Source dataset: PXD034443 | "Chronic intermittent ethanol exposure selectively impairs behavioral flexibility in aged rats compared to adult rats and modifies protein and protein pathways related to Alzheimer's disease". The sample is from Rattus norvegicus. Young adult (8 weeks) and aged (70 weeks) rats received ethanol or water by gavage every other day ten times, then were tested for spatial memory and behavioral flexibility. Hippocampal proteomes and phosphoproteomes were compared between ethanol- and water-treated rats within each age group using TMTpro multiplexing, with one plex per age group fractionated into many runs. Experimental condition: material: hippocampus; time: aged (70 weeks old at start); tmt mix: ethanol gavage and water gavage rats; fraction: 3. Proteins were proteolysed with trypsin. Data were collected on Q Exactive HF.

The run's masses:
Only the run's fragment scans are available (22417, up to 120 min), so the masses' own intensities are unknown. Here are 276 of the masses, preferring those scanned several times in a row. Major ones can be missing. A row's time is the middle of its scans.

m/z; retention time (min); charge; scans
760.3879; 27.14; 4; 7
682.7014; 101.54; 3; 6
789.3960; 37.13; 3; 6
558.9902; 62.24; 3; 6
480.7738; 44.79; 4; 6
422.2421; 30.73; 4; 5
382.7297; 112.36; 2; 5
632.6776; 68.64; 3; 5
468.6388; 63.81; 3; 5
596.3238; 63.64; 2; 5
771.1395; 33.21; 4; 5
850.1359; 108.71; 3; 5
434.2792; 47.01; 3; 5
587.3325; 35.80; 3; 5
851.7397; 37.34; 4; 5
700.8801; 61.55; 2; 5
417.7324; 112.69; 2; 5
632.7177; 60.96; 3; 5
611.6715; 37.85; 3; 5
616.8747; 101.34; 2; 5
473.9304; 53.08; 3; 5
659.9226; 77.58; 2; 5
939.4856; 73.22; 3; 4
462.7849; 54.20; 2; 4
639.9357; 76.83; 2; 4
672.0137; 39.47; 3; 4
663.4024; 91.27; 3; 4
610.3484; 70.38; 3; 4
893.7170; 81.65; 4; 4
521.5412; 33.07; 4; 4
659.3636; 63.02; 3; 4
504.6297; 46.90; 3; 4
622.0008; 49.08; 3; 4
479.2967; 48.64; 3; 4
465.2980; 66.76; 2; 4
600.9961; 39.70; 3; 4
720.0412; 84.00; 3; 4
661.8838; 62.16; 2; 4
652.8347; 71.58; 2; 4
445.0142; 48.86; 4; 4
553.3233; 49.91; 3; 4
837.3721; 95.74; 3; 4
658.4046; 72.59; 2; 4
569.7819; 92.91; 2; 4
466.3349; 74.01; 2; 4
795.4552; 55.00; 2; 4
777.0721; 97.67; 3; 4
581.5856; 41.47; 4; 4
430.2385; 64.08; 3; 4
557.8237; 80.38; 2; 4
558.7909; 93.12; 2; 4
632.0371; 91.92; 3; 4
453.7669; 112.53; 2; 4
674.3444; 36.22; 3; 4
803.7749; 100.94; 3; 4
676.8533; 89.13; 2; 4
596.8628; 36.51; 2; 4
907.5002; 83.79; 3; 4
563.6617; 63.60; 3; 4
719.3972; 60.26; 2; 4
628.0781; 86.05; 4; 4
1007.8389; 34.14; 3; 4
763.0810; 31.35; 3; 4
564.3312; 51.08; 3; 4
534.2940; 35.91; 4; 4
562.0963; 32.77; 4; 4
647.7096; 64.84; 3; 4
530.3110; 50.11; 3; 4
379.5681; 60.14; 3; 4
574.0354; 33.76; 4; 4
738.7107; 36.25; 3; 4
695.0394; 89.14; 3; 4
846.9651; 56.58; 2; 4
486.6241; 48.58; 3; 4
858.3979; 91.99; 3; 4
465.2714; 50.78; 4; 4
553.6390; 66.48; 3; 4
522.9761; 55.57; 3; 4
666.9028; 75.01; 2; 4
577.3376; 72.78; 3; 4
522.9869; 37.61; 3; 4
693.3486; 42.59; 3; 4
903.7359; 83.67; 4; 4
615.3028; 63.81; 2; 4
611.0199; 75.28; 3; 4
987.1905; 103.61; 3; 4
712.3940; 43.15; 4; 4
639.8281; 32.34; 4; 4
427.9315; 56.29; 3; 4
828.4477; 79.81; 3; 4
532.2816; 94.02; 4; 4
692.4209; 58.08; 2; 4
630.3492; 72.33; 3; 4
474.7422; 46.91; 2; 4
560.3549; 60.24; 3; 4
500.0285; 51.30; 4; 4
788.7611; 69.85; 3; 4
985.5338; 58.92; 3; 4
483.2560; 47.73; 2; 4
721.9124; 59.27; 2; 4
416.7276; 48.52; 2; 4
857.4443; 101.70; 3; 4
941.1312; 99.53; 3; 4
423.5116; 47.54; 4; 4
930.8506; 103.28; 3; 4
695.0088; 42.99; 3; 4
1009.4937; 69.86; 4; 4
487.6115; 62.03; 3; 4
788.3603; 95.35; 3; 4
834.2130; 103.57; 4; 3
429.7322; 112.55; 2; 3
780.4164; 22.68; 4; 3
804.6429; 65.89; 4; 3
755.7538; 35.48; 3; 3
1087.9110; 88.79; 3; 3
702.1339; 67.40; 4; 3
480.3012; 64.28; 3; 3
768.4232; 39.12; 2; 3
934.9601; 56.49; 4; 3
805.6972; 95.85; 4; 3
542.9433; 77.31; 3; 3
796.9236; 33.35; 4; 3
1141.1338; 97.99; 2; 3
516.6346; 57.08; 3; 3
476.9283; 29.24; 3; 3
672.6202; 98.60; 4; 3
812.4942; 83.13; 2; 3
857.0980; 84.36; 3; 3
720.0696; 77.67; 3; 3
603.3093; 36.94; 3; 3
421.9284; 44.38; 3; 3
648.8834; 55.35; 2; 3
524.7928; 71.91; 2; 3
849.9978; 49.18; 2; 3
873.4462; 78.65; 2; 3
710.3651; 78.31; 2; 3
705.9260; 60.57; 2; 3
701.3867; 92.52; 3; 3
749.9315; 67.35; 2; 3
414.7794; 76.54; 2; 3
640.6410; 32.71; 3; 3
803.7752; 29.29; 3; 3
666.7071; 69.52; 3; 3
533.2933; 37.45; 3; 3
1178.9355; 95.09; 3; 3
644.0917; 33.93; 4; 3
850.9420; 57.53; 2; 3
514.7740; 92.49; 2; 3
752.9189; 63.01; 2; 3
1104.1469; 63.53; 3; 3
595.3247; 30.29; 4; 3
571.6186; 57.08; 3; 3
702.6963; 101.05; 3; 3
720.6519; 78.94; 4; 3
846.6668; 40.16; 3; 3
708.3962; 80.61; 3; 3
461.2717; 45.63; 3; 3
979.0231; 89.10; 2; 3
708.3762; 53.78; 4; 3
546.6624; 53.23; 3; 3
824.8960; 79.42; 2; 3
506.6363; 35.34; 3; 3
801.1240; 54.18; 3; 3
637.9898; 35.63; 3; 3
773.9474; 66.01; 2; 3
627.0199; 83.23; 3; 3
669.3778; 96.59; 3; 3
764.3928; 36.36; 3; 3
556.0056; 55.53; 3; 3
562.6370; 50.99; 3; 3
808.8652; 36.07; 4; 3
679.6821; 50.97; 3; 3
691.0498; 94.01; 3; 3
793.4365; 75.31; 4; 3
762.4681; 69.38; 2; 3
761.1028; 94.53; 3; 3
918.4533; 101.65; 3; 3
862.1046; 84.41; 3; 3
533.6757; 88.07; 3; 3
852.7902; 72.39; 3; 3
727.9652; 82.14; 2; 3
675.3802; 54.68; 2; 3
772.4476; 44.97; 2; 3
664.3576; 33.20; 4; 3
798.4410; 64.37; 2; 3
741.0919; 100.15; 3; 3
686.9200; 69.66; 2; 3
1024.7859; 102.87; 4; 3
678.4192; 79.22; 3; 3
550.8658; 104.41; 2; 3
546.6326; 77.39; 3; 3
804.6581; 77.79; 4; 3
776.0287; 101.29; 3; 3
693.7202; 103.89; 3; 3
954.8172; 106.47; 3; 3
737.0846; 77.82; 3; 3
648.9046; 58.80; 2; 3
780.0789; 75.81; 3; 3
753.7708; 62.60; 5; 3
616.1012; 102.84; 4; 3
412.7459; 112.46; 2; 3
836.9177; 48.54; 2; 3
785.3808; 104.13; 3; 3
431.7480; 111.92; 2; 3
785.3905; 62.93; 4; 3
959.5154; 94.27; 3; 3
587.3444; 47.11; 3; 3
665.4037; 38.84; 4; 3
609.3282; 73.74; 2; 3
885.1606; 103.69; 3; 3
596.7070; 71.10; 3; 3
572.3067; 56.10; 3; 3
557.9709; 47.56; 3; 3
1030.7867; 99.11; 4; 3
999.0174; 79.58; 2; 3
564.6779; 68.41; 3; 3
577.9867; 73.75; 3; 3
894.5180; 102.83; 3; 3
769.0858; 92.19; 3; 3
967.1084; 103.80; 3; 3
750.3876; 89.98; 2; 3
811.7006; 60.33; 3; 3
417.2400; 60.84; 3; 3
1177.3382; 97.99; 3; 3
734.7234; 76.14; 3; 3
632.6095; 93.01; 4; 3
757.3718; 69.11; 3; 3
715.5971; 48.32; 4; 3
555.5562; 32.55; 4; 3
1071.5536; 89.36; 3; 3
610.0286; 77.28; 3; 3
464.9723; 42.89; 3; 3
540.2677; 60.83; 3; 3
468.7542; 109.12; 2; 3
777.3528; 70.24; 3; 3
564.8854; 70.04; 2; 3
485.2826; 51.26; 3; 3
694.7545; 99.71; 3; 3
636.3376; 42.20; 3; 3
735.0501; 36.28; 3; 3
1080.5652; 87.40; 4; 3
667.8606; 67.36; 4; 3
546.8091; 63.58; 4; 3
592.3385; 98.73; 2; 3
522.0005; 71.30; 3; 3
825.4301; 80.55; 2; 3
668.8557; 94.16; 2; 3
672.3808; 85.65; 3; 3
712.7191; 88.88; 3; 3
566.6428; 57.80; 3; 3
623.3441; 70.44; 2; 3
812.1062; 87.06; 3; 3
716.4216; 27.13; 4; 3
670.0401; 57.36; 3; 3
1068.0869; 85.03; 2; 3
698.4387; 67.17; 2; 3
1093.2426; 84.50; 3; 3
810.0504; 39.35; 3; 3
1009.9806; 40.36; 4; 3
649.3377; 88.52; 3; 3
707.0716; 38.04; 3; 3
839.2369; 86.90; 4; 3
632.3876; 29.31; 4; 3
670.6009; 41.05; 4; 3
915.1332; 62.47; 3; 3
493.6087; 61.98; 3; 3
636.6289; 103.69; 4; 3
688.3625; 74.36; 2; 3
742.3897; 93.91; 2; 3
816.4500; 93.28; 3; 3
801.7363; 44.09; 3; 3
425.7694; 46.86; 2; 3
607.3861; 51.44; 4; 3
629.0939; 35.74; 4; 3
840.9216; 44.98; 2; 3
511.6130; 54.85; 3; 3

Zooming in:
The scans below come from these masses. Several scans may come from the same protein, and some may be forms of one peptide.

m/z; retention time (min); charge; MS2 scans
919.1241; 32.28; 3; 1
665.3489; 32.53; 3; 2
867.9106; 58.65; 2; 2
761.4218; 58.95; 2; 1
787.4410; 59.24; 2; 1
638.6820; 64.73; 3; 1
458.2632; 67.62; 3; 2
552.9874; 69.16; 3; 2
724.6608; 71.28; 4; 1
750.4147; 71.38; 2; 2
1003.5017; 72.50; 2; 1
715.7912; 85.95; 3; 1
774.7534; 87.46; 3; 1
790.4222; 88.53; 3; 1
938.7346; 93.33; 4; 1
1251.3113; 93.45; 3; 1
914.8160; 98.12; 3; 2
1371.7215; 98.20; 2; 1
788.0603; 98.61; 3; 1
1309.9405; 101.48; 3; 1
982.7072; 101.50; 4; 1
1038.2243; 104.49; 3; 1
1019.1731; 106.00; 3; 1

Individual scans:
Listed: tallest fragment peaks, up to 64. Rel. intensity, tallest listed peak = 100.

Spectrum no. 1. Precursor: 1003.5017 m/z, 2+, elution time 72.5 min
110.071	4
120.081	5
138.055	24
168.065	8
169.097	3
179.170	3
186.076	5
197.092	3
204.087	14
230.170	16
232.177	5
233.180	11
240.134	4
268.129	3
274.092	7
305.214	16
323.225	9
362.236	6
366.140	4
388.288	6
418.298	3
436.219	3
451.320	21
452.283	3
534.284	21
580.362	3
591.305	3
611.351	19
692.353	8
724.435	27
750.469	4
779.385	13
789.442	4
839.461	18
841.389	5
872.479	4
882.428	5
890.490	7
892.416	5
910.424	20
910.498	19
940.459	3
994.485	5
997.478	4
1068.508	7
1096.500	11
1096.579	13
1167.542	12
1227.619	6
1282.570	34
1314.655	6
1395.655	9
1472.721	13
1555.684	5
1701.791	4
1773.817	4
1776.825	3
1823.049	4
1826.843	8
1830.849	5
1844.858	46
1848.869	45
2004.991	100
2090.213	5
Fragment ions: 451.320 y1 | 611.351 y2 | 724.435 y3 | 839.461 y4 | 910.498 y5 | 1096.579 y6 | 1227.619 y7 | 1314.655 y8 | 1472.721 y10 | 362.236 b1 | 534.284 b3 | 591.305 b4 | 692.353 b5 | 779.385 b6 | 910.424 b7 | 1096.500 b8 | 1167.542 b9 | 1282.570 b10 | 1395.655 b11 | 1555.684 b12 | 892.416 b7-H2O | 882.428 a7 | 1068.508 a8 | 305.214 tag ion
Possible identities:
- [TMTpro]-GGDGTSMWADLC[Carbamidomethyl]K[TMTpro] [99%]
Source protein: Adiponectin i (C1ql2, A0A9K3Y724)

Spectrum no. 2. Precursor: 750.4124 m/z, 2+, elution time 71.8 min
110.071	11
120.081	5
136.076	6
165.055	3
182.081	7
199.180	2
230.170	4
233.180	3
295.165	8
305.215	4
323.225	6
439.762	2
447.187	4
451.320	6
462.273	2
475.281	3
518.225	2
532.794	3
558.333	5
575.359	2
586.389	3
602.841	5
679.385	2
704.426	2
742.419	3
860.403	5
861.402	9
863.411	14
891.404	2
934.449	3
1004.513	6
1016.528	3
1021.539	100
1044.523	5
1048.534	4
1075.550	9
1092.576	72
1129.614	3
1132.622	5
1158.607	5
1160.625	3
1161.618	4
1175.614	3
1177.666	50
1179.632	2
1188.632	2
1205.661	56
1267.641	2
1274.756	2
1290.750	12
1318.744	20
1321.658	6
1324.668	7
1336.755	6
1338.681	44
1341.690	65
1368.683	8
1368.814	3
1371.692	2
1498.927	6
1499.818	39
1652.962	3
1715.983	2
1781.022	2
Fragment ions: 182.081 y1 | 295.165 y2 | 575.359 b2 | 1021.539 b6 | 1092.576 b7 | 1205.661 b8 | 1318.744 b9 | 558.333 b2-NH3 | 742.419 b4-NH3 | 1004.513 b6-NH3 | 1075.550 b7-NH3 | 1188.632 b8-NH3 | 1177.666 a8 | 1290.750 a9 | 1499.818 precursor | 447.187 internal PSFD | 518.225 internal PSFDA | 120.081 immonium F | 136.076 immonium Y | 305.215 tag ion
Possible identities:
- [TMTpro]-NRPSFDAILY [99%]
Source protein: Potassium voltage-gated channel subfamily A member 2 (Kcna2, P63142) (or a close relative)

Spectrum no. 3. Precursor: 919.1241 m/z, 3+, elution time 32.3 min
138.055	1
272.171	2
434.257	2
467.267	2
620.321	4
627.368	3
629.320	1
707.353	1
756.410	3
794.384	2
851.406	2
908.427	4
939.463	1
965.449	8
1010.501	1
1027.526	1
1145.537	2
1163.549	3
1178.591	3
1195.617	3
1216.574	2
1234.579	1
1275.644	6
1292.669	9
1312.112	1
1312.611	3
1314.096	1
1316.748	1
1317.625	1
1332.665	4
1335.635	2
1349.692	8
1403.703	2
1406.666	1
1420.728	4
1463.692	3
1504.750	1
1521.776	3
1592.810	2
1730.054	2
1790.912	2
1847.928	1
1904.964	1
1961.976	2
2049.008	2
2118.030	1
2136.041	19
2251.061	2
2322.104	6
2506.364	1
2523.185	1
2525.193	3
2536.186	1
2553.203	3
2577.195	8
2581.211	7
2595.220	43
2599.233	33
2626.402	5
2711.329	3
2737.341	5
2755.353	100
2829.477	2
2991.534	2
Fragment ions: 272.171 y2 | 627.368 y5 | 756.410 y6 | 1027.526 y9 | 1195.617 y11 | 1292.669 y12 | 1349.692 y13 | 1420.728 y14 | 1521.776 y15 | 1592.810 y16 | 1790.912 y18 | 1847.928 y19 | 1904.964 y20 | 1961.976 y21 | 2049.008 y22 | 2136.041 y23 | 2251.061 y24 | 2322.104 y25 | 434.257 b1 | 620.321 b3 | 707.353 b4 | 794.384 b5 | 851.406 b6 | 908.427 b7 | 965.449 b8 | 1163.549 b10 | 1234.579 b11 | 1335.635 b12 | 1406.666 b13 | 1463.692 b14 | 939.463 y8-NH3 | 1010.501 y9-NH3 | 1178.591 y11-NH3 | 1275.644 y12-NH3 | 1332.665 y13-NH3 | 1403.703 y14-NH3 | 1504.750 y15-NH3 | 2118.030 y23-H2O | 1145.537 b10-H2O | 1216.574 b11-H2O | 1317.625 b12-H2O | 2755.353 precursor
Possible identities:
- [TMTpro]-EADSSGGGPTATAGPPAAAEEAQRPR [99%]
Source protein: MTSS I-BAR domain containing 1 (Mtss1, A0ABK0LKU5)

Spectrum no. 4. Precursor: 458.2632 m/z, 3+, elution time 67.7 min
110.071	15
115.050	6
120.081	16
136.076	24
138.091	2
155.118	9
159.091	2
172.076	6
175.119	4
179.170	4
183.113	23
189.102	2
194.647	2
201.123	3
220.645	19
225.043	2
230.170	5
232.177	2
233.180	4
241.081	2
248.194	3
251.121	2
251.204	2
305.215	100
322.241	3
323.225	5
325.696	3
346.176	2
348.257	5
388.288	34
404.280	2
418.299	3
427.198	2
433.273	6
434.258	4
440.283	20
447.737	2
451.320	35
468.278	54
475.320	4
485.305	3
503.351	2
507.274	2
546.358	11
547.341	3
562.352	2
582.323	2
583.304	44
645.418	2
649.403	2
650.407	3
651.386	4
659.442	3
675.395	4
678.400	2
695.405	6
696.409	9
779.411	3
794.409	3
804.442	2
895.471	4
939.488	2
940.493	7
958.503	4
Fragment ions: none made
Possible identities: unassigned

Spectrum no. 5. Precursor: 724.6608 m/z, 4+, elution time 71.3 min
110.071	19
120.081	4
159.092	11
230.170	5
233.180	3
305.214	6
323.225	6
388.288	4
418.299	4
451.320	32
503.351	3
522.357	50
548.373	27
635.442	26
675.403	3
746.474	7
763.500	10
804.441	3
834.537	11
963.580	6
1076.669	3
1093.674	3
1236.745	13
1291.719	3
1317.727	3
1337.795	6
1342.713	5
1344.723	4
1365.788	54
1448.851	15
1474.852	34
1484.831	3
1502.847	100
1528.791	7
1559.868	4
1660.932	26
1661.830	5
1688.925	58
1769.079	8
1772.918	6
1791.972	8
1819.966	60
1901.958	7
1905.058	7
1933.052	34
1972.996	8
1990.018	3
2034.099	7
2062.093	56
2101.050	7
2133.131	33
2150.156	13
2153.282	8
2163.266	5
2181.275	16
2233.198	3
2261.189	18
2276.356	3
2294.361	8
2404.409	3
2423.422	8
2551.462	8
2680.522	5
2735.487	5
Fragment ions: 451.320 y1 | 522.357 y2 | 635.442 y3 | 763.500 y4 | 834.537 y5 | 963.580 y6 | 1076.669 y7 | 418.299 b1 | 675.403 b3 | 804.441 b4 | 1236.745 b5 | 1365.788 b6 | 1502.847 b7 | 1688.925 b8 | 1819.966 b9 | 1933.052 b10 | 2062.093 b11 | 2133.131 b12 | 2261.189 b13 | 746.474 y4-NH3 | 1484.831 b7-H2O | 1337.795 a6 | 1474.852 a7 | 1660.932 a8 | 1791.972 a9 | 1905.058 a10 | 2034.099 a11 | 2233.198 a13 | 110.071 immonium H | 159.092 immonium W | 305.214 tag ion
Possible identities:
- [TMTpro]-LEQEK[TMTpro]EHWMLEAQLAK[TMTpro] [99%]
Source protein: Protein phosphatase 1 regulatory subunit 21 (Ppp1r21, F1LYZ8)

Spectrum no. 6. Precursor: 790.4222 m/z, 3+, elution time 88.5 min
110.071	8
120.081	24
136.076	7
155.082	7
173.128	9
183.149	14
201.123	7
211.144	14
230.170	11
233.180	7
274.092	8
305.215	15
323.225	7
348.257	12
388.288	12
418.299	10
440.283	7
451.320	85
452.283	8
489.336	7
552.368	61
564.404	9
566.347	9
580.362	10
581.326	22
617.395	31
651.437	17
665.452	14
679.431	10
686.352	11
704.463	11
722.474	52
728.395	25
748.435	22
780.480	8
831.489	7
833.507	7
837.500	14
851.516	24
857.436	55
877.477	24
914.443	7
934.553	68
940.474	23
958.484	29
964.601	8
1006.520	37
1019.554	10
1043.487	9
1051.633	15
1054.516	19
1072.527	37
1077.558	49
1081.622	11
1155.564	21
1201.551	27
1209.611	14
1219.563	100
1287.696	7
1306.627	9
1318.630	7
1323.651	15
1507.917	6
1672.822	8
Fragment ions: 451.320 y1 | 552.368 y2 | 665.452 y3 | 722.474 y4 | 851.516 y5 | 964.601 y6 | 1051.633 y7 | 452.283 b1 | 581.326 b2 | 728.395 b3 | 857.436 b4 | 958.484 b5 | 1072.527 b6 | 1219.563 b7 | 1318.630 b8 | 704.463 y4-H2O | 833.507 y5-H2O | 940.474 b5-H2O | 1054.516 b6-H2O | 1155.564 b7-CH4SO | 1201.551 b7-H2O | 173.128 internal SL-CO | 201.123 internal SL | 120.081 immonium F | 305.215 tag ion
Possible identities:
- [TMTpro]-FEFETNM[Oxidation]VSLEGLTK[TMTpro] [99%]
Source protein: Triple functional domain protein (Trio, F1M0Z1)

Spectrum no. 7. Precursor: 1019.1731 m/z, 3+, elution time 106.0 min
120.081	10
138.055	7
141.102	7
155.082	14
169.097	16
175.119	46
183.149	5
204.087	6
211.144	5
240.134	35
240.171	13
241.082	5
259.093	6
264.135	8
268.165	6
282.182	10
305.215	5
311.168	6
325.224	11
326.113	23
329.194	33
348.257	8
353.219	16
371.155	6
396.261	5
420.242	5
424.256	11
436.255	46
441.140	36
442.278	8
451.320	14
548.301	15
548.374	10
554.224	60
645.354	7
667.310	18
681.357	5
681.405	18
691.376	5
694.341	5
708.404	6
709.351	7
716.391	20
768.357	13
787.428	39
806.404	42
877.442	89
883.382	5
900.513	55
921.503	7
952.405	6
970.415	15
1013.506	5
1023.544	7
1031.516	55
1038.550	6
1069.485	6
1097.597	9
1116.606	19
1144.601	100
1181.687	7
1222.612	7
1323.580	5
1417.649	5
Fragment ions: none made
Possible identities: no reliable match

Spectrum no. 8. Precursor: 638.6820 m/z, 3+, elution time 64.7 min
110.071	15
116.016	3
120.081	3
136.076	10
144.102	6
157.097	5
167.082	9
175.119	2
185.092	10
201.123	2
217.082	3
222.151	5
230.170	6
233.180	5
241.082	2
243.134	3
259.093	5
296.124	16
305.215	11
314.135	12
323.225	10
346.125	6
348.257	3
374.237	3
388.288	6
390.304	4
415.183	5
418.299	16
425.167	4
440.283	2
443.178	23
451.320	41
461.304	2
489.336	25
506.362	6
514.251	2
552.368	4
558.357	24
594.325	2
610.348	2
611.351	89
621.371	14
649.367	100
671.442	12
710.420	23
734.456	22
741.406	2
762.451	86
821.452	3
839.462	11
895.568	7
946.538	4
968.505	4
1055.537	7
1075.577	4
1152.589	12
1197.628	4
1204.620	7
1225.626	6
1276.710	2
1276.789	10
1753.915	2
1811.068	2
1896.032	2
Fragment ions: 451.320 y1 | 611.351 y2 | 710.420 y3 | 839.462 y4 | 968.505 y5 | 1055.537 y6 | 1152.589 y7 | 418.299 b1 | 489.336 b2 | 649.367 b3 | 762.451 b4 | 946.538 b6 | 1075.577 b7 | 1204.620 b8 | 594.325 y2-NH3 | 821.452 y4-H2O | 390.304 a1 | 621.371 a3 | 734.456 a4 | 157.097 internal PS-CO | 167.082 internal PS-H2O | 185.092 internal PS | 217.082 internal SE | 241.082 internal EE-H2O | 259.093 internal EE | 296.124 internal PSE-H2O | 314.135 internal PSE | 346.125 internal SEE | 443.178 internal PSEE | 305.215 tag ion
Possible identities:
- [TMTpro]-LAC[Carbamidomethyl]IPSEEVC[Carbamidomethyl]K[TMTpro] [99%]
Source protein: Triple functional domain protein (Trio, F1M0Z1)

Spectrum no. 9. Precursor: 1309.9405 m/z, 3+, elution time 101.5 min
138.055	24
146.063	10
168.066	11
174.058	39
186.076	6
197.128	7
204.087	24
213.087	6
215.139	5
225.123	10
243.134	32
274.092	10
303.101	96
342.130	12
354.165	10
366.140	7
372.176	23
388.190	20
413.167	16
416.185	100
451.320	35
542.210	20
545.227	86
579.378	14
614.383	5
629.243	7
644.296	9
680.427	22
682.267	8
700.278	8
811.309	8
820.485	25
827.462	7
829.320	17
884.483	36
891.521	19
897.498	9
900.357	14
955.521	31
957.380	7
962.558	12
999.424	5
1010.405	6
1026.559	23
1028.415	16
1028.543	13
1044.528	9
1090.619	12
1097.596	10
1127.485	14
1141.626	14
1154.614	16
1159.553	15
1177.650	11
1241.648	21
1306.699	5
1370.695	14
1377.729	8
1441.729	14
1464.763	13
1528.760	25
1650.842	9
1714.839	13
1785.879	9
Fragment ions: 451.320 y1 | 579.378 y2 | 680.427 y3 | 827.462 y4 | 884.483 y5 | 955.521 y6 | 1026.559 y7 | 1097.596 y8 | 1154.614 y9 | 1241.648 y10 | 1370.695 y11 | 1441.729 y12 | 1528.760 y13 | 1714.839 y14 | 1785.879 y15 | 174.058 b1 | 303.101 b2 | 416.185 b3 | 545.227 b4 | 644.296 b5 | 820.485 y5-CH4SO | 891.521 y6-CH4SO | 962.558 y7-CH4SO | 1090.619 y9-CH4SO | 1177.650 y10-CH4SO | 1306.699 y11-CH4SO | 1377.729 y12-CH4SO | 1464.763 y13-CH4SO | 1650.842 y14-CH4SO | 146.063 a1 | 388.190 a3 | 197.128 internal VP | 213.087 internal PD | 215.139 internal EL-CO | 225.123 internal EL-H2O | 243.134 internal EL | 342.130 internal PDE | 354.165 internal ELE-H2O | 372.176 internal ELE | 413.167 internal PDEA | 542.210 internal PDEAE | 629.243 internal PDEAES
Possible identities:
- [Acetyl]-MELEVPDEAESAEAGAVTAEAAWSAESGAAAGM[Oxidation]TQK[TMTpro] [99%]
Source protein: Phosphatidylinositol 4-phosphate 5-kinase type-1 gamma (Pip5k1c, Q5I6B8)

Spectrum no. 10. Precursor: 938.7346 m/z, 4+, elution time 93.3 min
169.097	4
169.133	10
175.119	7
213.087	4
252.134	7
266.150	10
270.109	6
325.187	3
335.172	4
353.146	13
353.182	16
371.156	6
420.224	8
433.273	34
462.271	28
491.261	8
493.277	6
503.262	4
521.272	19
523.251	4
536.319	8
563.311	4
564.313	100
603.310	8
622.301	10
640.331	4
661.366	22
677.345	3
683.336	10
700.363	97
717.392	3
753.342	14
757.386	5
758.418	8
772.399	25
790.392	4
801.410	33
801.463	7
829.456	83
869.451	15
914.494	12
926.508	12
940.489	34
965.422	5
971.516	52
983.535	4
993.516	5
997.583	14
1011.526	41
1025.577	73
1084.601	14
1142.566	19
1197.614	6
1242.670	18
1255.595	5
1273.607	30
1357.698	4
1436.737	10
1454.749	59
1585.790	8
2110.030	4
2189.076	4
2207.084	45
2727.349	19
Fragment ions: 175.119 y1 | 603.310 y5 | 700.363 y6 | 801.410 y7 | 914.494 y8 | 971.516 y9 | 1084.601 y10 | 1242.670 y12 | 1357.698 y13 | 1454.749 y14 | 1585.790 y15 | 2110.030 y21 | 2207.084 y22 | 2727.349 y28 | 433.273 b2 | 564.313 b3 | 661.366 b4 | 758.418 b5 | 829.456 b6 | 926.508 b7 | 1025.577 b8 | 683.336 y6-NH3 | 1436.737 y14-H2O | 2189.076 y22-H2O | 536.319 a3 | 801.463 a6 | 997.583 a8 | 169.097 internal PA | 213.087 internal PD | 252.134 internal PPG | 266.150 internal PPA | 270.109 internal PDG | 353.182 internal PPGT | 371.156 internal PDGT | 420.224 internal PAPPG | 462.271 internal PPAPV | 491.261 internal PPGPAA | 521.272 internal PPGTPA
Possible identities:
- [TMTpro]-GAMPPAPVPPGTPAPPGPAAMMPDGTLGLTPPTTER [99%]
Source protein: Non-POU domain-containing octamer-binding protein (Nono, Q5FVM4)

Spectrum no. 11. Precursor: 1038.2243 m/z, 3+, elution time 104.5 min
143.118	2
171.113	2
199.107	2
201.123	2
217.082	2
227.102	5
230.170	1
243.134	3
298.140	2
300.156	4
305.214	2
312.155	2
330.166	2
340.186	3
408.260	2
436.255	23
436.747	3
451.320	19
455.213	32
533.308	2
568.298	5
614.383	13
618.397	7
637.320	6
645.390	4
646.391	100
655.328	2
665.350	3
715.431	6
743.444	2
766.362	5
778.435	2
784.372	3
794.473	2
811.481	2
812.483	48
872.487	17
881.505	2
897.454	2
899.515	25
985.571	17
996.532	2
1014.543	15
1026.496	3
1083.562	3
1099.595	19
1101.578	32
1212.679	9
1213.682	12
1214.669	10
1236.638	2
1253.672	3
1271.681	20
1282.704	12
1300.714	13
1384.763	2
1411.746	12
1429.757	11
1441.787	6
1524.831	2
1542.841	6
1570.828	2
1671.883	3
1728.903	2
Fragment ions: 451.320 y1 | 614.383 y2 | 715.431 y3 | 812.483 y4 | 899.515 y5 | 1014.543 y6 | 1101.578 y7 | 1214.669 y8 | 1271.681 y9 | 1384.763 y10 | 1441.787 y11 | 1570.828 y12 | 436.255 b1 | 533.308 b2 | 646.391 b3 | 743.444 b4 | 872.487 b5 | 985.571 b6 | 1213.682 b8 | 1300.714 b9 | 1429.757 b10 | 1542.841 b11 | 1671.883 b12 | 1728.903 b13 | 794.473 y4-H2O | 881.505 y5-H2O | 996.532 y6-H2O | 1083.562 y7-H2O | 1253.672 y9-H2O | 1282.704 b9-H2O | 1411.746 b10-H2O | 1524.831 b11-H2O | 408.260 a1 | 618.397 a3 | 143.118 internal GL-CO | 171.113 internal GL | 199.107 internal PT | 201.123 internal LS | 217.082 internal SE | 227.102 internal PE | 243.134 internal EL | 300.156 internal LEG | 312.155 internal LSE-H2O | 330.166 internal LSE | 340.186 internal IPE | 455.213 internal PELD | 568.298 internal PELDL | 655.328 internal PELDLS | 665.350 internal PIPELD | 305.214 tag ion
Possible identities:
- [TMTpro]-MPIPELDLSELEGLGLSDSPTYK[TMTpro] [99%]
Source protein: Protein AF1q (Mllt11, Q5M971)

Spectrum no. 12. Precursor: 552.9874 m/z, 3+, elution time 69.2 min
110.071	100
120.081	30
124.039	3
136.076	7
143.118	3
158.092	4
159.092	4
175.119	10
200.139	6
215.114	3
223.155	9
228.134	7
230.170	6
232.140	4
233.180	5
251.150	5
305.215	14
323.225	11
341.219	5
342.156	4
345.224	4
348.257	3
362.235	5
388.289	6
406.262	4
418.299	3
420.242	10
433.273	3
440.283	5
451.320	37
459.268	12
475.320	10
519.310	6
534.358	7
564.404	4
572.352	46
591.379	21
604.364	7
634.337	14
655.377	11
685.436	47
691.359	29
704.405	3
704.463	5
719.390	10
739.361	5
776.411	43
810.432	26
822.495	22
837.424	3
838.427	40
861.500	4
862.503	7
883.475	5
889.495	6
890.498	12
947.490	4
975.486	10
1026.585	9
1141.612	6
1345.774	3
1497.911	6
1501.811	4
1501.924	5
Fragment ions: 451.320 y1 | 655.377 y3 | 362.235 b1 | 475.320 b2 | 604.364 b3 | 719.390 b4 | 776.411 b5 | 889.495 b6 | 534.358 y2-CH4SO | 591.379 y3-CH4SO | 704.463 y4-CH4SO | 861.500 a6 | 305.215 tag ion
Possible identities:
- [TMTpro]-GLEDGLLGM[Oxidation]K[TMTpro] [99%]
Source protein: peptidylprolyl isomerase (Fkbp15, A0A8I6A7U0)

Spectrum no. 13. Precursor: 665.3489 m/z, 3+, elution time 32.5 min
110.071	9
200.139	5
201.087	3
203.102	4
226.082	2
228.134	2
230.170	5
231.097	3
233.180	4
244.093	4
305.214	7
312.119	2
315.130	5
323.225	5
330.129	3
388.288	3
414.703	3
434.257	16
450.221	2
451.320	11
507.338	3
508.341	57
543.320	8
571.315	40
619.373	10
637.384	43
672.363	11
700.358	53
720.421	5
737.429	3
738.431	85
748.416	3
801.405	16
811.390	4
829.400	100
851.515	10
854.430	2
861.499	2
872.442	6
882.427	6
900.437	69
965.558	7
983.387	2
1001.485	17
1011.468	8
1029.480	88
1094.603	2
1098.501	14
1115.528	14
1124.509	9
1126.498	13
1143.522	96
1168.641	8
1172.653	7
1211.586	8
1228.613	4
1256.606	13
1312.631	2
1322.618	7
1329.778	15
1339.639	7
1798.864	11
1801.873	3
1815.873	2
Fragment ions: 451.320 y1 | 508.341 y2 | 637.384 y3 | 738.431 y4 | 851.515 y5 | 965.558 y6 | 1094.603 y7 | 434.257 b1 | 571.315 b2 | 700.358 b3 | 829.400 b4 | 900.437 b5 | 1029.480 b6 | 1143.522 b7 | 1256.606 b8 | 619.373 y3-H2O | 720.421 y4-H2O | 811.390 b4-H2O | 882.427 b5-H2O | 1011.468 b6-H2O | 1126.498 b7-NH3 | 1339.639 b9-H2O | 543.320 a2 | 672.363 a3 | 801.405 a4 | 872.442 a5 | 1001.485 a6 | 1115.528 a7 | 1228.613 a8 | 200.139 internal NI-CO | 201.087 internal EA | 203.102 internal TE-CO | 226.082 internal EN-H2O | 228.134 internal NI | 231.097 internal TE | 244.093 internal EN | 312.119 internal EEA-H2O | 315.130 internal AEN | 330.129 internal EEA | 110.071 immonium H | 305.214 tag ion
Possible identities:
- [TMTpro]-EHEEAENITEGK[TMTpro] [99%]
Source protein: RCG27287, isoform CRA_a (Slc12a6, A6HP46)

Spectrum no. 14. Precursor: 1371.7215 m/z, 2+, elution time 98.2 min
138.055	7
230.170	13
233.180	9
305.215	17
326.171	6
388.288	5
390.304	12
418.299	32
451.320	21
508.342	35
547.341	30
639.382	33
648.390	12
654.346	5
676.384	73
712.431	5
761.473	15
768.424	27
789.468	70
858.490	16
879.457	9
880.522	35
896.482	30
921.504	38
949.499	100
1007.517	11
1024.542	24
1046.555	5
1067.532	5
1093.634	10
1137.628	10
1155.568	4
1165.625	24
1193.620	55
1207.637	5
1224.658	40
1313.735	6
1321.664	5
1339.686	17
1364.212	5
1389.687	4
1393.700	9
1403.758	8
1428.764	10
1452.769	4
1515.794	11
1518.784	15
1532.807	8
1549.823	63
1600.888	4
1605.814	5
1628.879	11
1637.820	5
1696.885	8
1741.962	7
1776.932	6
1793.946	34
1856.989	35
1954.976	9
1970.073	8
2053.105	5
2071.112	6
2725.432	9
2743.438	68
Fragment ions: 451.320 y1 | 508.342 y2 | 639.382 y3 | 768.424 y4 | 896.482 y5 | 1024.542 y6 | 1137.628 y7 | 1224.658 y8 | 1339.686 y9 | 1452.769 y10 | 1549.823 y11 | 1696.885 y12 | 1793.946 y13 | 418.299 b1 | 547.341 b2 | 676.384 b3 | 789.468 b4 | 949.499 b5 | 1046.555 b6 | 1193.620 b7 | 1403.758 b9 | 1518.784 b10 | 1605.814 b11 | 879.457 y5-NH3 | 1007.517 y6-NH3 | 1207.637 y8-NH3 | 1321.664 y9-H2O | 1532.807 y11-NH3 | 1776.932 y13-NH3 | 390.304 a1 | 648.390 a3 | 761.473 a4 | 921.504 a5 | 1165.625 a7 | 326.171 internal PLD | 654.346 internal PLDSLQ | 305.215 tag ion
Possible identities:
- [TMTpro]-LEELC[Carbamidomethyl]PFPLDSLQQEMGK[TMTpro] [99%]
Source protein: 2-oxoadipate dehydrogenase complex component E1 (Dhtkd1, Q4KLP0)

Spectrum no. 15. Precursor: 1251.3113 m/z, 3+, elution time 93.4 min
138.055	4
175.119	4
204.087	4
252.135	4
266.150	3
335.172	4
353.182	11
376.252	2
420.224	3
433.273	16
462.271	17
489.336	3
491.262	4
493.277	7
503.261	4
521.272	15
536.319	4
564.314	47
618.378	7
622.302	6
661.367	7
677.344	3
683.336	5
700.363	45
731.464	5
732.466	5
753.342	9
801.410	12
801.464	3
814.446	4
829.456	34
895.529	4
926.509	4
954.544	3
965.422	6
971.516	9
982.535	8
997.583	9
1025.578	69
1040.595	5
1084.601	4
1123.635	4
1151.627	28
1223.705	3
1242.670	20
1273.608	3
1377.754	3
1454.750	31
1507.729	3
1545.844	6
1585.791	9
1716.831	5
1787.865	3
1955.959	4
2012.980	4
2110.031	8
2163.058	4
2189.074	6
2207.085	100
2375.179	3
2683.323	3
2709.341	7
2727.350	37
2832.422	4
The same neutral mass as scan 10, in a different charge state and at about the same time. Recurring here: scan 10's y9, y10, y12, y14, y15, y21, y22 and y28.
Fragment ions: 175.119 y1 | 700.363 y6 | 801.410 y7 | 971.516 y9 | 1084.601 y10 | 1242.670 y12 | 1454.750 y14 | 1585.791 y15 | 1716.831 y16 | 1787.865 y17 | 1955.959 y19 | 2012.980 y20 | 2110.031 y21 | 2207.085 y22 | 2375.179 y24 | 2727.350 y28 | 433.273 b2 | 564.314 b3 | 661.367 b4 | 829.456 b6 | 926.509 b7 | 1025.578 b8 | 1377.754 b12 | 1545.844 b14 | 683.336 y6-NH3 | 2189.074 y22-H2O | 2709.341 y28-H2O | 536.319 a3 | 801.464 a6 | 997.583 a8 | 252.135 internal PPG | 266.150 internal PPA | 353.182 internal PPGT | 420.224 internal PAPPG | 462.271 internal PPAPV | 491.262 internal PPGPAA | 521.272 internal PPGTPA
Possible identities:
- [TMTpro]-GAMPPAPVPPGTPAPPGPAAMMPDGTLGLTPPTTER [99%]
Source protein: Non-POU domain-containing octamer-binding protein (Nono, Q5FVM4)

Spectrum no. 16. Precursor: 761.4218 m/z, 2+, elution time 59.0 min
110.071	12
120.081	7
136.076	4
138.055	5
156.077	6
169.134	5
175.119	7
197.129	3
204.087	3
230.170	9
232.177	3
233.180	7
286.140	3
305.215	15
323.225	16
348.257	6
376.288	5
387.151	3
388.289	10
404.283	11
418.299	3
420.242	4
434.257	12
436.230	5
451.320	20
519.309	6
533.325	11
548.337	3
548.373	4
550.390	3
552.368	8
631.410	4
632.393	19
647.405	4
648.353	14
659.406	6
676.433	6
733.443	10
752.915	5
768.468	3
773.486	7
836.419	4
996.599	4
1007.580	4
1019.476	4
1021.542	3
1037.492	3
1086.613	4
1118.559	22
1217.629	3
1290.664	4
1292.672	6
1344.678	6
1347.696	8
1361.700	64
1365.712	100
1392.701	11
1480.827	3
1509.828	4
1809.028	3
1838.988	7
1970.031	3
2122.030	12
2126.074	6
Fragment ions: 175.119 y1 | 436.230 y3 | 1118.559 y10 | 404.283 b1 | 548.337 b3 | 647.405 b4 | 1086.613 b8 | 376.288 a1 | 752.915 precursor-NH3^2+ | 120.081 immonium F | 305.215 tag ion
Possible identities:
- [TMTpro]-VGSVNPVENFR [90%]
Source protein: X-ray repair cross complementing 5 (Xrcc5, A0ABK0LB79)

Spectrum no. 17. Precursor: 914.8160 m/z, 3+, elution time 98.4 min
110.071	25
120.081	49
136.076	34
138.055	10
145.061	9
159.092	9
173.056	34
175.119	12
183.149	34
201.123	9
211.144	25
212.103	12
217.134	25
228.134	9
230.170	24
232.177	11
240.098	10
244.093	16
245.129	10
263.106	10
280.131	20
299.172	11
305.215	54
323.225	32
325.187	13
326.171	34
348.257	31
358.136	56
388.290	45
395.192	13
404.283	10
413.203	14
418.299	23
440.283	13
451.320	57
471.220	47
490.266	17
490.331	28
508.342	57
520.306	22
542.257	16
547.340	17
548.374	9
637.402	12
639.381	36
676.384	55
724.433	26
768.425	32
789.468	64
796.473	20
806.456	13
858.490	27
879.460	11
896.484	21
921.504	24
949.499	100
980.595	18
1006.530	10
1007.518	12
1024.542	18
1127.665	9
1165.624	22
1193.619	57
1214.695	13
The same neutral mass as scan 14, at another charge and at about the same time. Recurring here: that scan's b5, b7, y1, y2, y3, y4, y5 and y6.
Fragment ions: 451.320 y1 | 508.342 y2 | 639.381 y3 | 768.425 y4 | 896.484 y5 | 1024.542 y6 | 418.299 b1 | 547.340 b2 | 676.384 b3 | 789.468 b4 | 949.499 b5 | 1193.619 b7 | 490.331 y2-H2O | 879.460 y5-NH3 | 1006.530 y6-H2O | 1007.518 y6-NH3 | 921.504 a5 | 1165.624 a7 | 326.171 internal PLD | 413.203 internal PLDS | 120.081 immonium F | 305.215 tag ion
Possible identities:
- [TMTpro]-LEELC[Carbamidomethyl]PFPLDSLQQEMGK[TMTpro] [99%]
Source protein: 2-oxoadipate dehydrogenase complex component E1 (Dhtkd1, Q4KLP0)

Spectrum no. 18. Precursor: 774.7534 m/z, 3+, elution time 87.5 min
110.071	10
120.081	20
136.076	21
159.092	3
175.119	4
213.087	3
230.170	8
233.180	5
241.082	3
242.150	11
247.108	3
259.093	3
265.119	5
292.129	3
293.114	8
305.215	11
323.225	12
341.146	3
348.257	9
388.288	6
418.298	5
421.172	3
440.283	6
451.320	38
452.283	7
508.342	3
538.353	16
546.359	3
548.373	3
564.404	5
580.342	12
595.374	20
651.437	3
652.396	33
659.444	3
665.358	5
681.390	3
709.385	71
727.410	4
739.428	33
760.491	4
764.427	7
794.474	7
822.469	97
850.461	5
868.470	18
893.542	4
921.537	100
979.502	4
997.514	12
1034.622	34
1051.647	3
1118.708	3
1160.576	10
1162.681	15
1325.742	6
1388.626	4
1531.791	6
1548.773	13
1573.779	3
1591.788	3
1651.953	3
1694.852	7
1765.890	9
Fragment ions: 451.320 y1 | 538.353 y2 | 595.374 y3 | 652.396 y4 | 739.428 y5 | 868.470 y6 | 997.514 y7 | 1160.576 y8 | 452.283 b1 | 580.342 b2 | 709.385 b3 | 822.469 b4 | 921.537 b5 | 1034.622 b6 | 1162.681 b7 | 1325.742 b8 | 850.461 y6-H2O | 979.502 y7-H2O | 681.390 a3 | 794.474 a4 | 893.542 a5 | 241.082 internal EE-H2O | 242.150 internal LQ | 259.093 internal EE | 265.119 internal YE-CO | 292.129 internal QY | 293.114 internal YE | 421.172 internal QYE | 120.081 immonium F | 136.076 immonium Y | 305.215 tag ion
Possible identities:
- [TMTpro]-FQELVLQYEESGGSK[TMTpro] [99%]
Source protein: tRNA 4-demethylwyosine synthase (AdoMet-dependent) (Tyw1, A0ABZ3NNP0)

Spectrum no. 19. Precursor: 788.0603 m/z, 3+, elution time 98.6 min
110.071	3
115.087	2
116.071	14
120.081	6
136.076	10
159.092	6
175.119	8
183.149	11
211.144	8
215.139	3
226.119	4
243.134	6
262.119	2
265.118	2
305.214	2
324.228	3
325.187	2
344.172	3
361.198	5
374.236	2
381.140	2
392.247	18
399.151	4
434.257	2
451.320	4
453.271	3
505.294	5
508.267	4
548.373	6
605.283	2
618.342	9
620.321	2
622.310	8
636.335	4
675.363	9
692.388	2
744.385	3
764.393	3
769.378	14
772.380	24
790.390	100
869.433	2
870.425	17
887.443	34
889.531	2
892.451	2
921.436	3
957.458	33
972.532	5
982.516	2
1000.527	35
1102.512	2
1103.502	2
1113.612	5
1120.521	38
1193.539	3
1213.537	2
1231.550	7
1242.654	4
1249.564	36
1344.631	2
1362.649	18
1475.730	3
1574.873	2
Fragment ions: 175.119 y1 | 361.198 y2 | 508.267 y3 | 622.310 y4 | 769.378 y5 | 870.425 y6 | 957.458 y7 | 1120.521 y8 | 1249.564 y9 | 1362.649 y10 | 1475.730 y11 | 392.247 b1 | 618.342 b3 | 675.363 b4 | 790.390 b5 | 887.443 b6 | 1000.527 b7 | 1113.612 b8 | 1242.654 b9 | 344.172 y2-NH3 | 605.283 y4-NH3 | 1102.512 y8-H2O | 1103.502 y8-NH3 | 1231.550 y9-H2O | 1344.631 y10-H2O | 772.380 b5-H2O | 869.433 b6-H2O | 982.516 b7-H2O | 972.532 a7 | 183.149 internal PL-CO | 211.144 internal PL | 215.139 internal LE-CO | 243.134 internal LE | 262.119 internal FN | 324.228 internal PLL | 399.151 internal PEGD | 453.271 internal PLLE | 120.081 immonium F | 136.076 immonium Y | 159.092 immonium W | 305.214 tag ion
Possible identities:
- [TMTpro]-SPEGDPLLEYSTFNFWR [99%]
Source protein: Protein AF1q (Mllt11, Q5M971)

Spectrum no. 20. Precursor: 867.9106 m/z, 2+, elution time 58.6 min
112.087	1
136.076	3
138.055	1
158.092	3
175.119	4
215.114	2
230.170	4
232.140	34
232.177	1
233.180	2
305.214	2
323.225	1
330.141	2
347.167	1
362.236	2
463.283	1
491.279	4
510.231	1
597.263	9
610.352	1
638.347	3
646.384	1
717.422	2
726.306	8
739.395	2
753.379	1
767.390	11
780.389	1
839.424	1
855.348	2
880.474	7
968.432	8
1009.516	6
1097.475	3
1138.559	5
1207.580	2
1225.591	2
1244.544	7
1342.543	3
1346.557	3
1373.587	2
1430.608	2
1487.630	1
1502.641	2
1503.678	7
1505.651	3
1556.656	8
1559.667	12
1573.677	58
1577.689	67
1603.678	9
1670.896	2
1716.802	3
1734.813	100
Fragment ions: 175.119 y1 | 232.140 y2 | 347.167 y3 | 510.231 y4 | 597.263 y5 | 726.306 y6 | 855.348 y7 | 968.432 y8 | 1097.475 y9 | 1244.544 y10 | 1373.587 y11 | 362.236 b1 | 491.279 b2 | 638.347 b3 | 767.390 b4 | 880.474 b5 | 1009.516 b6 | 1138.559 b7 | 1225.591 b8 | 1503.678 b10 | 158.092 y1-NH3 | 215.114 y2-NH3 | 330.141 y3-NH3 | 1207.580 b8-H2O | 463.283 a2 | 610.352 a3 | 739.395 a4 | 1734.813 precursor | 112.087 immonium R-NH3 | 136.076 immonium Y | 305.214 tag ion
Possible identities:
- [TMTpro]-GEFELEESYDGR [99%]
Source protein: peptidylprolyl isomerase (Fkbp15, A0A8I6A7U0)

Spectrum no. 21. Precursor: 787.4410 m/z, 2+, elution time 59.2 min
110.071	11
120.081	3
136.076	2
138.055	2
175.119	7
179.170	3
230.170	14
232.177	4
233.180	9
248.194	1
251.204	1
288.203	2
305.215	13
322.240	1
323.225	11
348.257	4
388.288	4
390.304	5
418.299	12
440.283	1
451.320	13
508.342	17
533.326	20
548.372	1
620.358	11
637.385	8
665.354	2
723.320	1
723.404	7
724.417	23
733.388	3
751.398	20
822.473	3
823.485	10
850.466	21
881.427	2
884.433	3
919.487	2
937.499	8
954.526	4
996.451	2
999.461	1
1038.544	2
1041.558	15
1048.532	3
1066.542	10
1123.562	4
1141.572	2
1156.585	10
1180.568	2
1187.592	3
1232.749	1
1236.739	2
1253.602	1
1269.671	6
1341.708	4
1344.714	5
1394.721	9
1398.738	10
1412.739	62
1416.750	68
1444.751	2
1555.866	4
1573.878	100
Fragment ions: 451.320 y1 | 508.342 y2 | 637.385 y3 | 724.417 y4 | 823.485 y5 | 954.526 y6 | 1041.558 y7 | 1156.585 y8 | 418.299 b1 | 533.326 b2 | 620.358 b3 | 751.398 b4 | 850.466 b5 | 937.499 b6 | 1066.542 b7 | 1123.562 b8 | 733.388 b4-H2O | 919.487 b6-H2O | 1048.532 b7-H2O | 390.304 a1 | 723.404 a4 | 822.473 a5 | 1038.544 a7 | 1573.878 precursor | 305.215 tag ion
Possible identities:
- [TMTpro]-LDSMVSEGK[TMTpro] [99%]
Source protein: Dedicator of cyto-kinesis 3 (Dock3, F1M4N6)

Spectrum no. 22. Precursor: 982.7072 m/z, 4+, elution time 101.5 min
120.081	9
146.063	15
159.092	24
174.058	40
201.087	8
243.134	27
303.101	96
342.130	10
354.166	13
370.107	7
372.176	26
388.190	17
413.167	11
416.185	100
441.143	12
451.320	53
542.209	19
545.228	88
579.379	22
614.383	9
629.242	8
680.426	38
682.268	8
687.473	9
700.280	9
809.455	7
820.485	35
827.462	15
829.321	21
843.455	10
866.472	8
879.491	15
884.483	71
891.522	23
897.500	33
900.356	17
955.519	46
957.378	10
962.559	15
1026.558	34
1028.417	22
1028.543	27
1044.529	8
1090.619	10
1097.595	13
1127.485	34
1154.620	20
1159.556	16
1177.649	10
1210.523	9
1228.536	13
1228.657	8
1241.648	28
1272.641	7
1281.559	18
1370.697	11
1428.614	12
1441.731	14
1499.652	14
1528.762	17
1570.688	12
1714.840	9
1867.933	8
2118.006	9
The same neutral mass as scan 9, in a different charge state and at about the same time. Shared peaks include that scan's y7, y8, y9, y10, y11, y12, y13 and y14.
Fragment ions: 451.320 y1 | 579.379 y2 | 680.426 y3 | 827.462 y4 | 884.483 y5 | 955.519 y6 | 1026.558 y7 | 1097.595 y8 | 1154.620 y9 | 1241.648 y10 | 1370.697 y11 | 1441.731 y12 | 1528.762 y13 | 1714.840 y14 | 174.058 b1 | 303.101 b2 | 416.185 b3 | 545.228 b4 | 809.455 y4-H2O | 820.485 y5-CH4SO | 866.472 y5-H2O | 891.522 y6-CH4SO | 962.559 y7-CH4SO | 1090.619 y9-CH4SO | 1177.649 y10-CH4SO | 146.063 a1 | 388.190 a3 | 201.087 internal EA | 243.134 internal EL | 342.130 internal PDE | 354.166 internal ELE-H2O | 372.176 internal ELE | 413.167 internal PDEA | 542.209 internal PDEAE | 629.242 internal PDEAES | 159.092 immonium W
Possible identities:
- [Acetyl]-MELEVPDEAESAEAGAVTAEAAWSAESGAAAGM[Oxidation]TQK[TMTpro] [99%]
Source protein: Phosphatidylinositol 4-phosphate 5-kinase type-1 gamma (Pip5k1c, Q5I6B8)

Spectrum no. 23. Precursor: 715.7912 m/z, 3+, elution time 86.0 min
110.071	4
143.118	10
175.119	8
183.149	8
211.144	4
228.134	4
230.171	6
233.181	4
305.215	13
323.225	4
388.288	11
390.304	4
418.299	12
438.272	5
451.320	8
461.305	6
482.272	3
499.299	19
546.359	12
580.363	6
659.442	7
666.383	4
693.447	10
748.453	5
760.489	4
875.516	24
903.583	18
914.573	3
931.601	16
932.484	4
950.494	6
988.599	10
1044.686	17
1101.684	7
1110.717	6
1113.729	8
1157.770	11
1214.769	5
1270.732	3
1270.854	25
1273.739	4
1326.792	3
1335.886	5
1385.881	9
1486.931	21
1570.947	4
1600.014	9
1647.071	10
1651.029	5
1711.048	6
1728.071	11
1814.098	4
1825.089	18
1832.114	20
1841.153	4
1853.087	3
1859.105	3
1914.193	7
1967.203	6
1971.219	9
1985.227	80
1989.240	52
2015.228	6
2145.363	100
Fragment ions: 175.119 y1 | 499.299 y4 | 931.601 y5 | 1044.686 y6 | 1157.770 y7 | 1270.854 y8 | 1385.881 y9 | 693.447 y9^2+ | 1486.931 y10 | 1600.014 y11 | 1728.071 y12 | 418.299 b1 | 546.359 b2 | 659.442 b3 | 760.489 b4 | 875.516 b5 | 988.599 b6 | 1101.684 b7 | 1214.769 b8 | 1647.071 b9 | 482.272 y4-NH3 | 914.573 y5-NH3 | 1711.048 y12-NH3 | 390.304 a1 | 2145.363 precursor | 305.215 tag ion
Possible identities:
- [TMTpro]-LQLTDLLIK[TMTpro]PVQR [99%]
Source protein: Triple functional domain protein (Trio, F1M0Z1)

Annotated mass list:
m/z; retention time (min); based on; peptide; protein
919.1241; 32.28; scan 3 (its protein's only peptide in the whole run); [TMTpro]-EADSSGGGPTATAGPPAAAEEAQRPR; Mtss1 (rests on one peptide)
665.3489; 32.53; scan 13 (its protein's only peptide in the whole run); [TMTpro]-EHEEAENITEGK[TMTpro]; Slc12a6 (rests on one peptide)
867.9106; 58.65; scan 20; [TMTpro]-GEFELEESYDGR; Fkbp15
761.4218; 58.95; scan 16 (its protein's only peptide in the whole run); [TMTpro]-VGSVNPVENFR; Xrcc5 (rests on one peptide)
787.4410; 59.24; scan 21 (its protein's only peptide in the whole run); [TMTpro]-LDSMVSEGK[TMTpro]; Dock3 (rests on one peptide)
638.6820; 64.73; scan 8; [TMTpro]-LAC[Carbamidomethyl]IPSEEVC[Carbamidomethyl]K[TMTpro]; Trio
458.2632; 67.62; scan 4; no label; -
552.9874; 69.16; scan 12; [TMTpro]-GLEDGLLGM[Oxidation]K[TMTpro]; Fkbp15
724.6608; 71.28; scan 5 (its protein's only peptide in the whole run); [TMTpro]-LEQEK[TMTpro]EHWMLEAQLAK[TMTpro]; Ppp1r21 (rests on one peptide)
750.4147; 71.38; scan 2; [TMTpro]-NRPSFDAILY; Kcna2 (or a close relative)
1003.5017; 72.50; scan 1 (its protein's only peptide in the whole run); [TMTpro]-GGDGTSMWADLC[Carbamidomethyl]K[TMTpro]; C1ql2 (rests on one peptide)
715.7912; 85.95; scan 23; [TMTpro]-LQLTDLLIK[TMTpro]PVQR; Trio
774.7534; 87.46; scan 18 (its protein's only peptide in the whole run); [TMTpro]-FQELVLQYEESGGSK[TMTpro]; Tyw1 (rests on one peptide)
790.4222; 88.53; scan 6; [TMTpro]-FEFETNM[Oxidation]VSLEGLTK[TMTpro]; Trio
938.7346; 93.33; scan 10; [TMTpro]-GAMPPAPVPPGTPAPPGPAAMMPDGTLGLTPPTTER; Nono
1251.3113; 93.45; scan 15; [TMTpro]-GAMPPAPVPPGTPAPPGPAAMMPDGTLGLTPPTTER; Nono
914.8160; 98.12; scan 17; [TMTpro]-LEELC[Carbamidomethyl]PFPLDSLQQEMGK[TMTpro]; Dhtkd1
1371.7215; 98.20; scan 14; [TMTpro]-LEELC[Carbamidomethyl]PFPLDSLQQEMGK[TMTpro]; Dhtkd1
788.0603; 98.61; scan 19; [TMTpro]-SPEGDPLLEYSTFNFWR; Mllt11
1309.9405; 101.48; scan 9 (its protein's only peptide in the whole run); [Acetyl]-MELEVPDEAESAEAGAVTAEAAWSAESGAAAGM[Oxidation]TQK[TMTpro]; Pip5k1c (rests on one peptide)
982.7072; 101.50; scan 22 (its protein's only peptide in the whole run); [Acetyl]-MELEVPDEAESAEAGAVTAEAAWSAESGAAAGM[Oxidation]TQK[TMTpro]; Pip5k1c (rests on one peptide)
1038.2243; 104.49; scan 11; [TMTpro]-MPIPELDLSELEGLGLSDSPTYK[TMTpro]; Mllt11
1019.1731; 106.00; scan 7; no label; -

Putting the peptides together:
- Scans 6, 8 and 23: 3 peptides of Triple functional domain protein (Trio, F1M0Z1). These scans cover residues 111-121, 177-191 and 2092-2104 of its 3100 residues.
- Scans 11 and 19: 2 peptides of Protein AF1q (Mllt11, Q5M971). These scans cover residues 17-39 and 60-76 of its 90 residues.
- Scans 12 and 20: 2 peptides of peptidylprolyl isomerase (Fkbp15, A0A8I6A7U0). These scans cover residues 240-249 and 898-909 of its 1215 residues.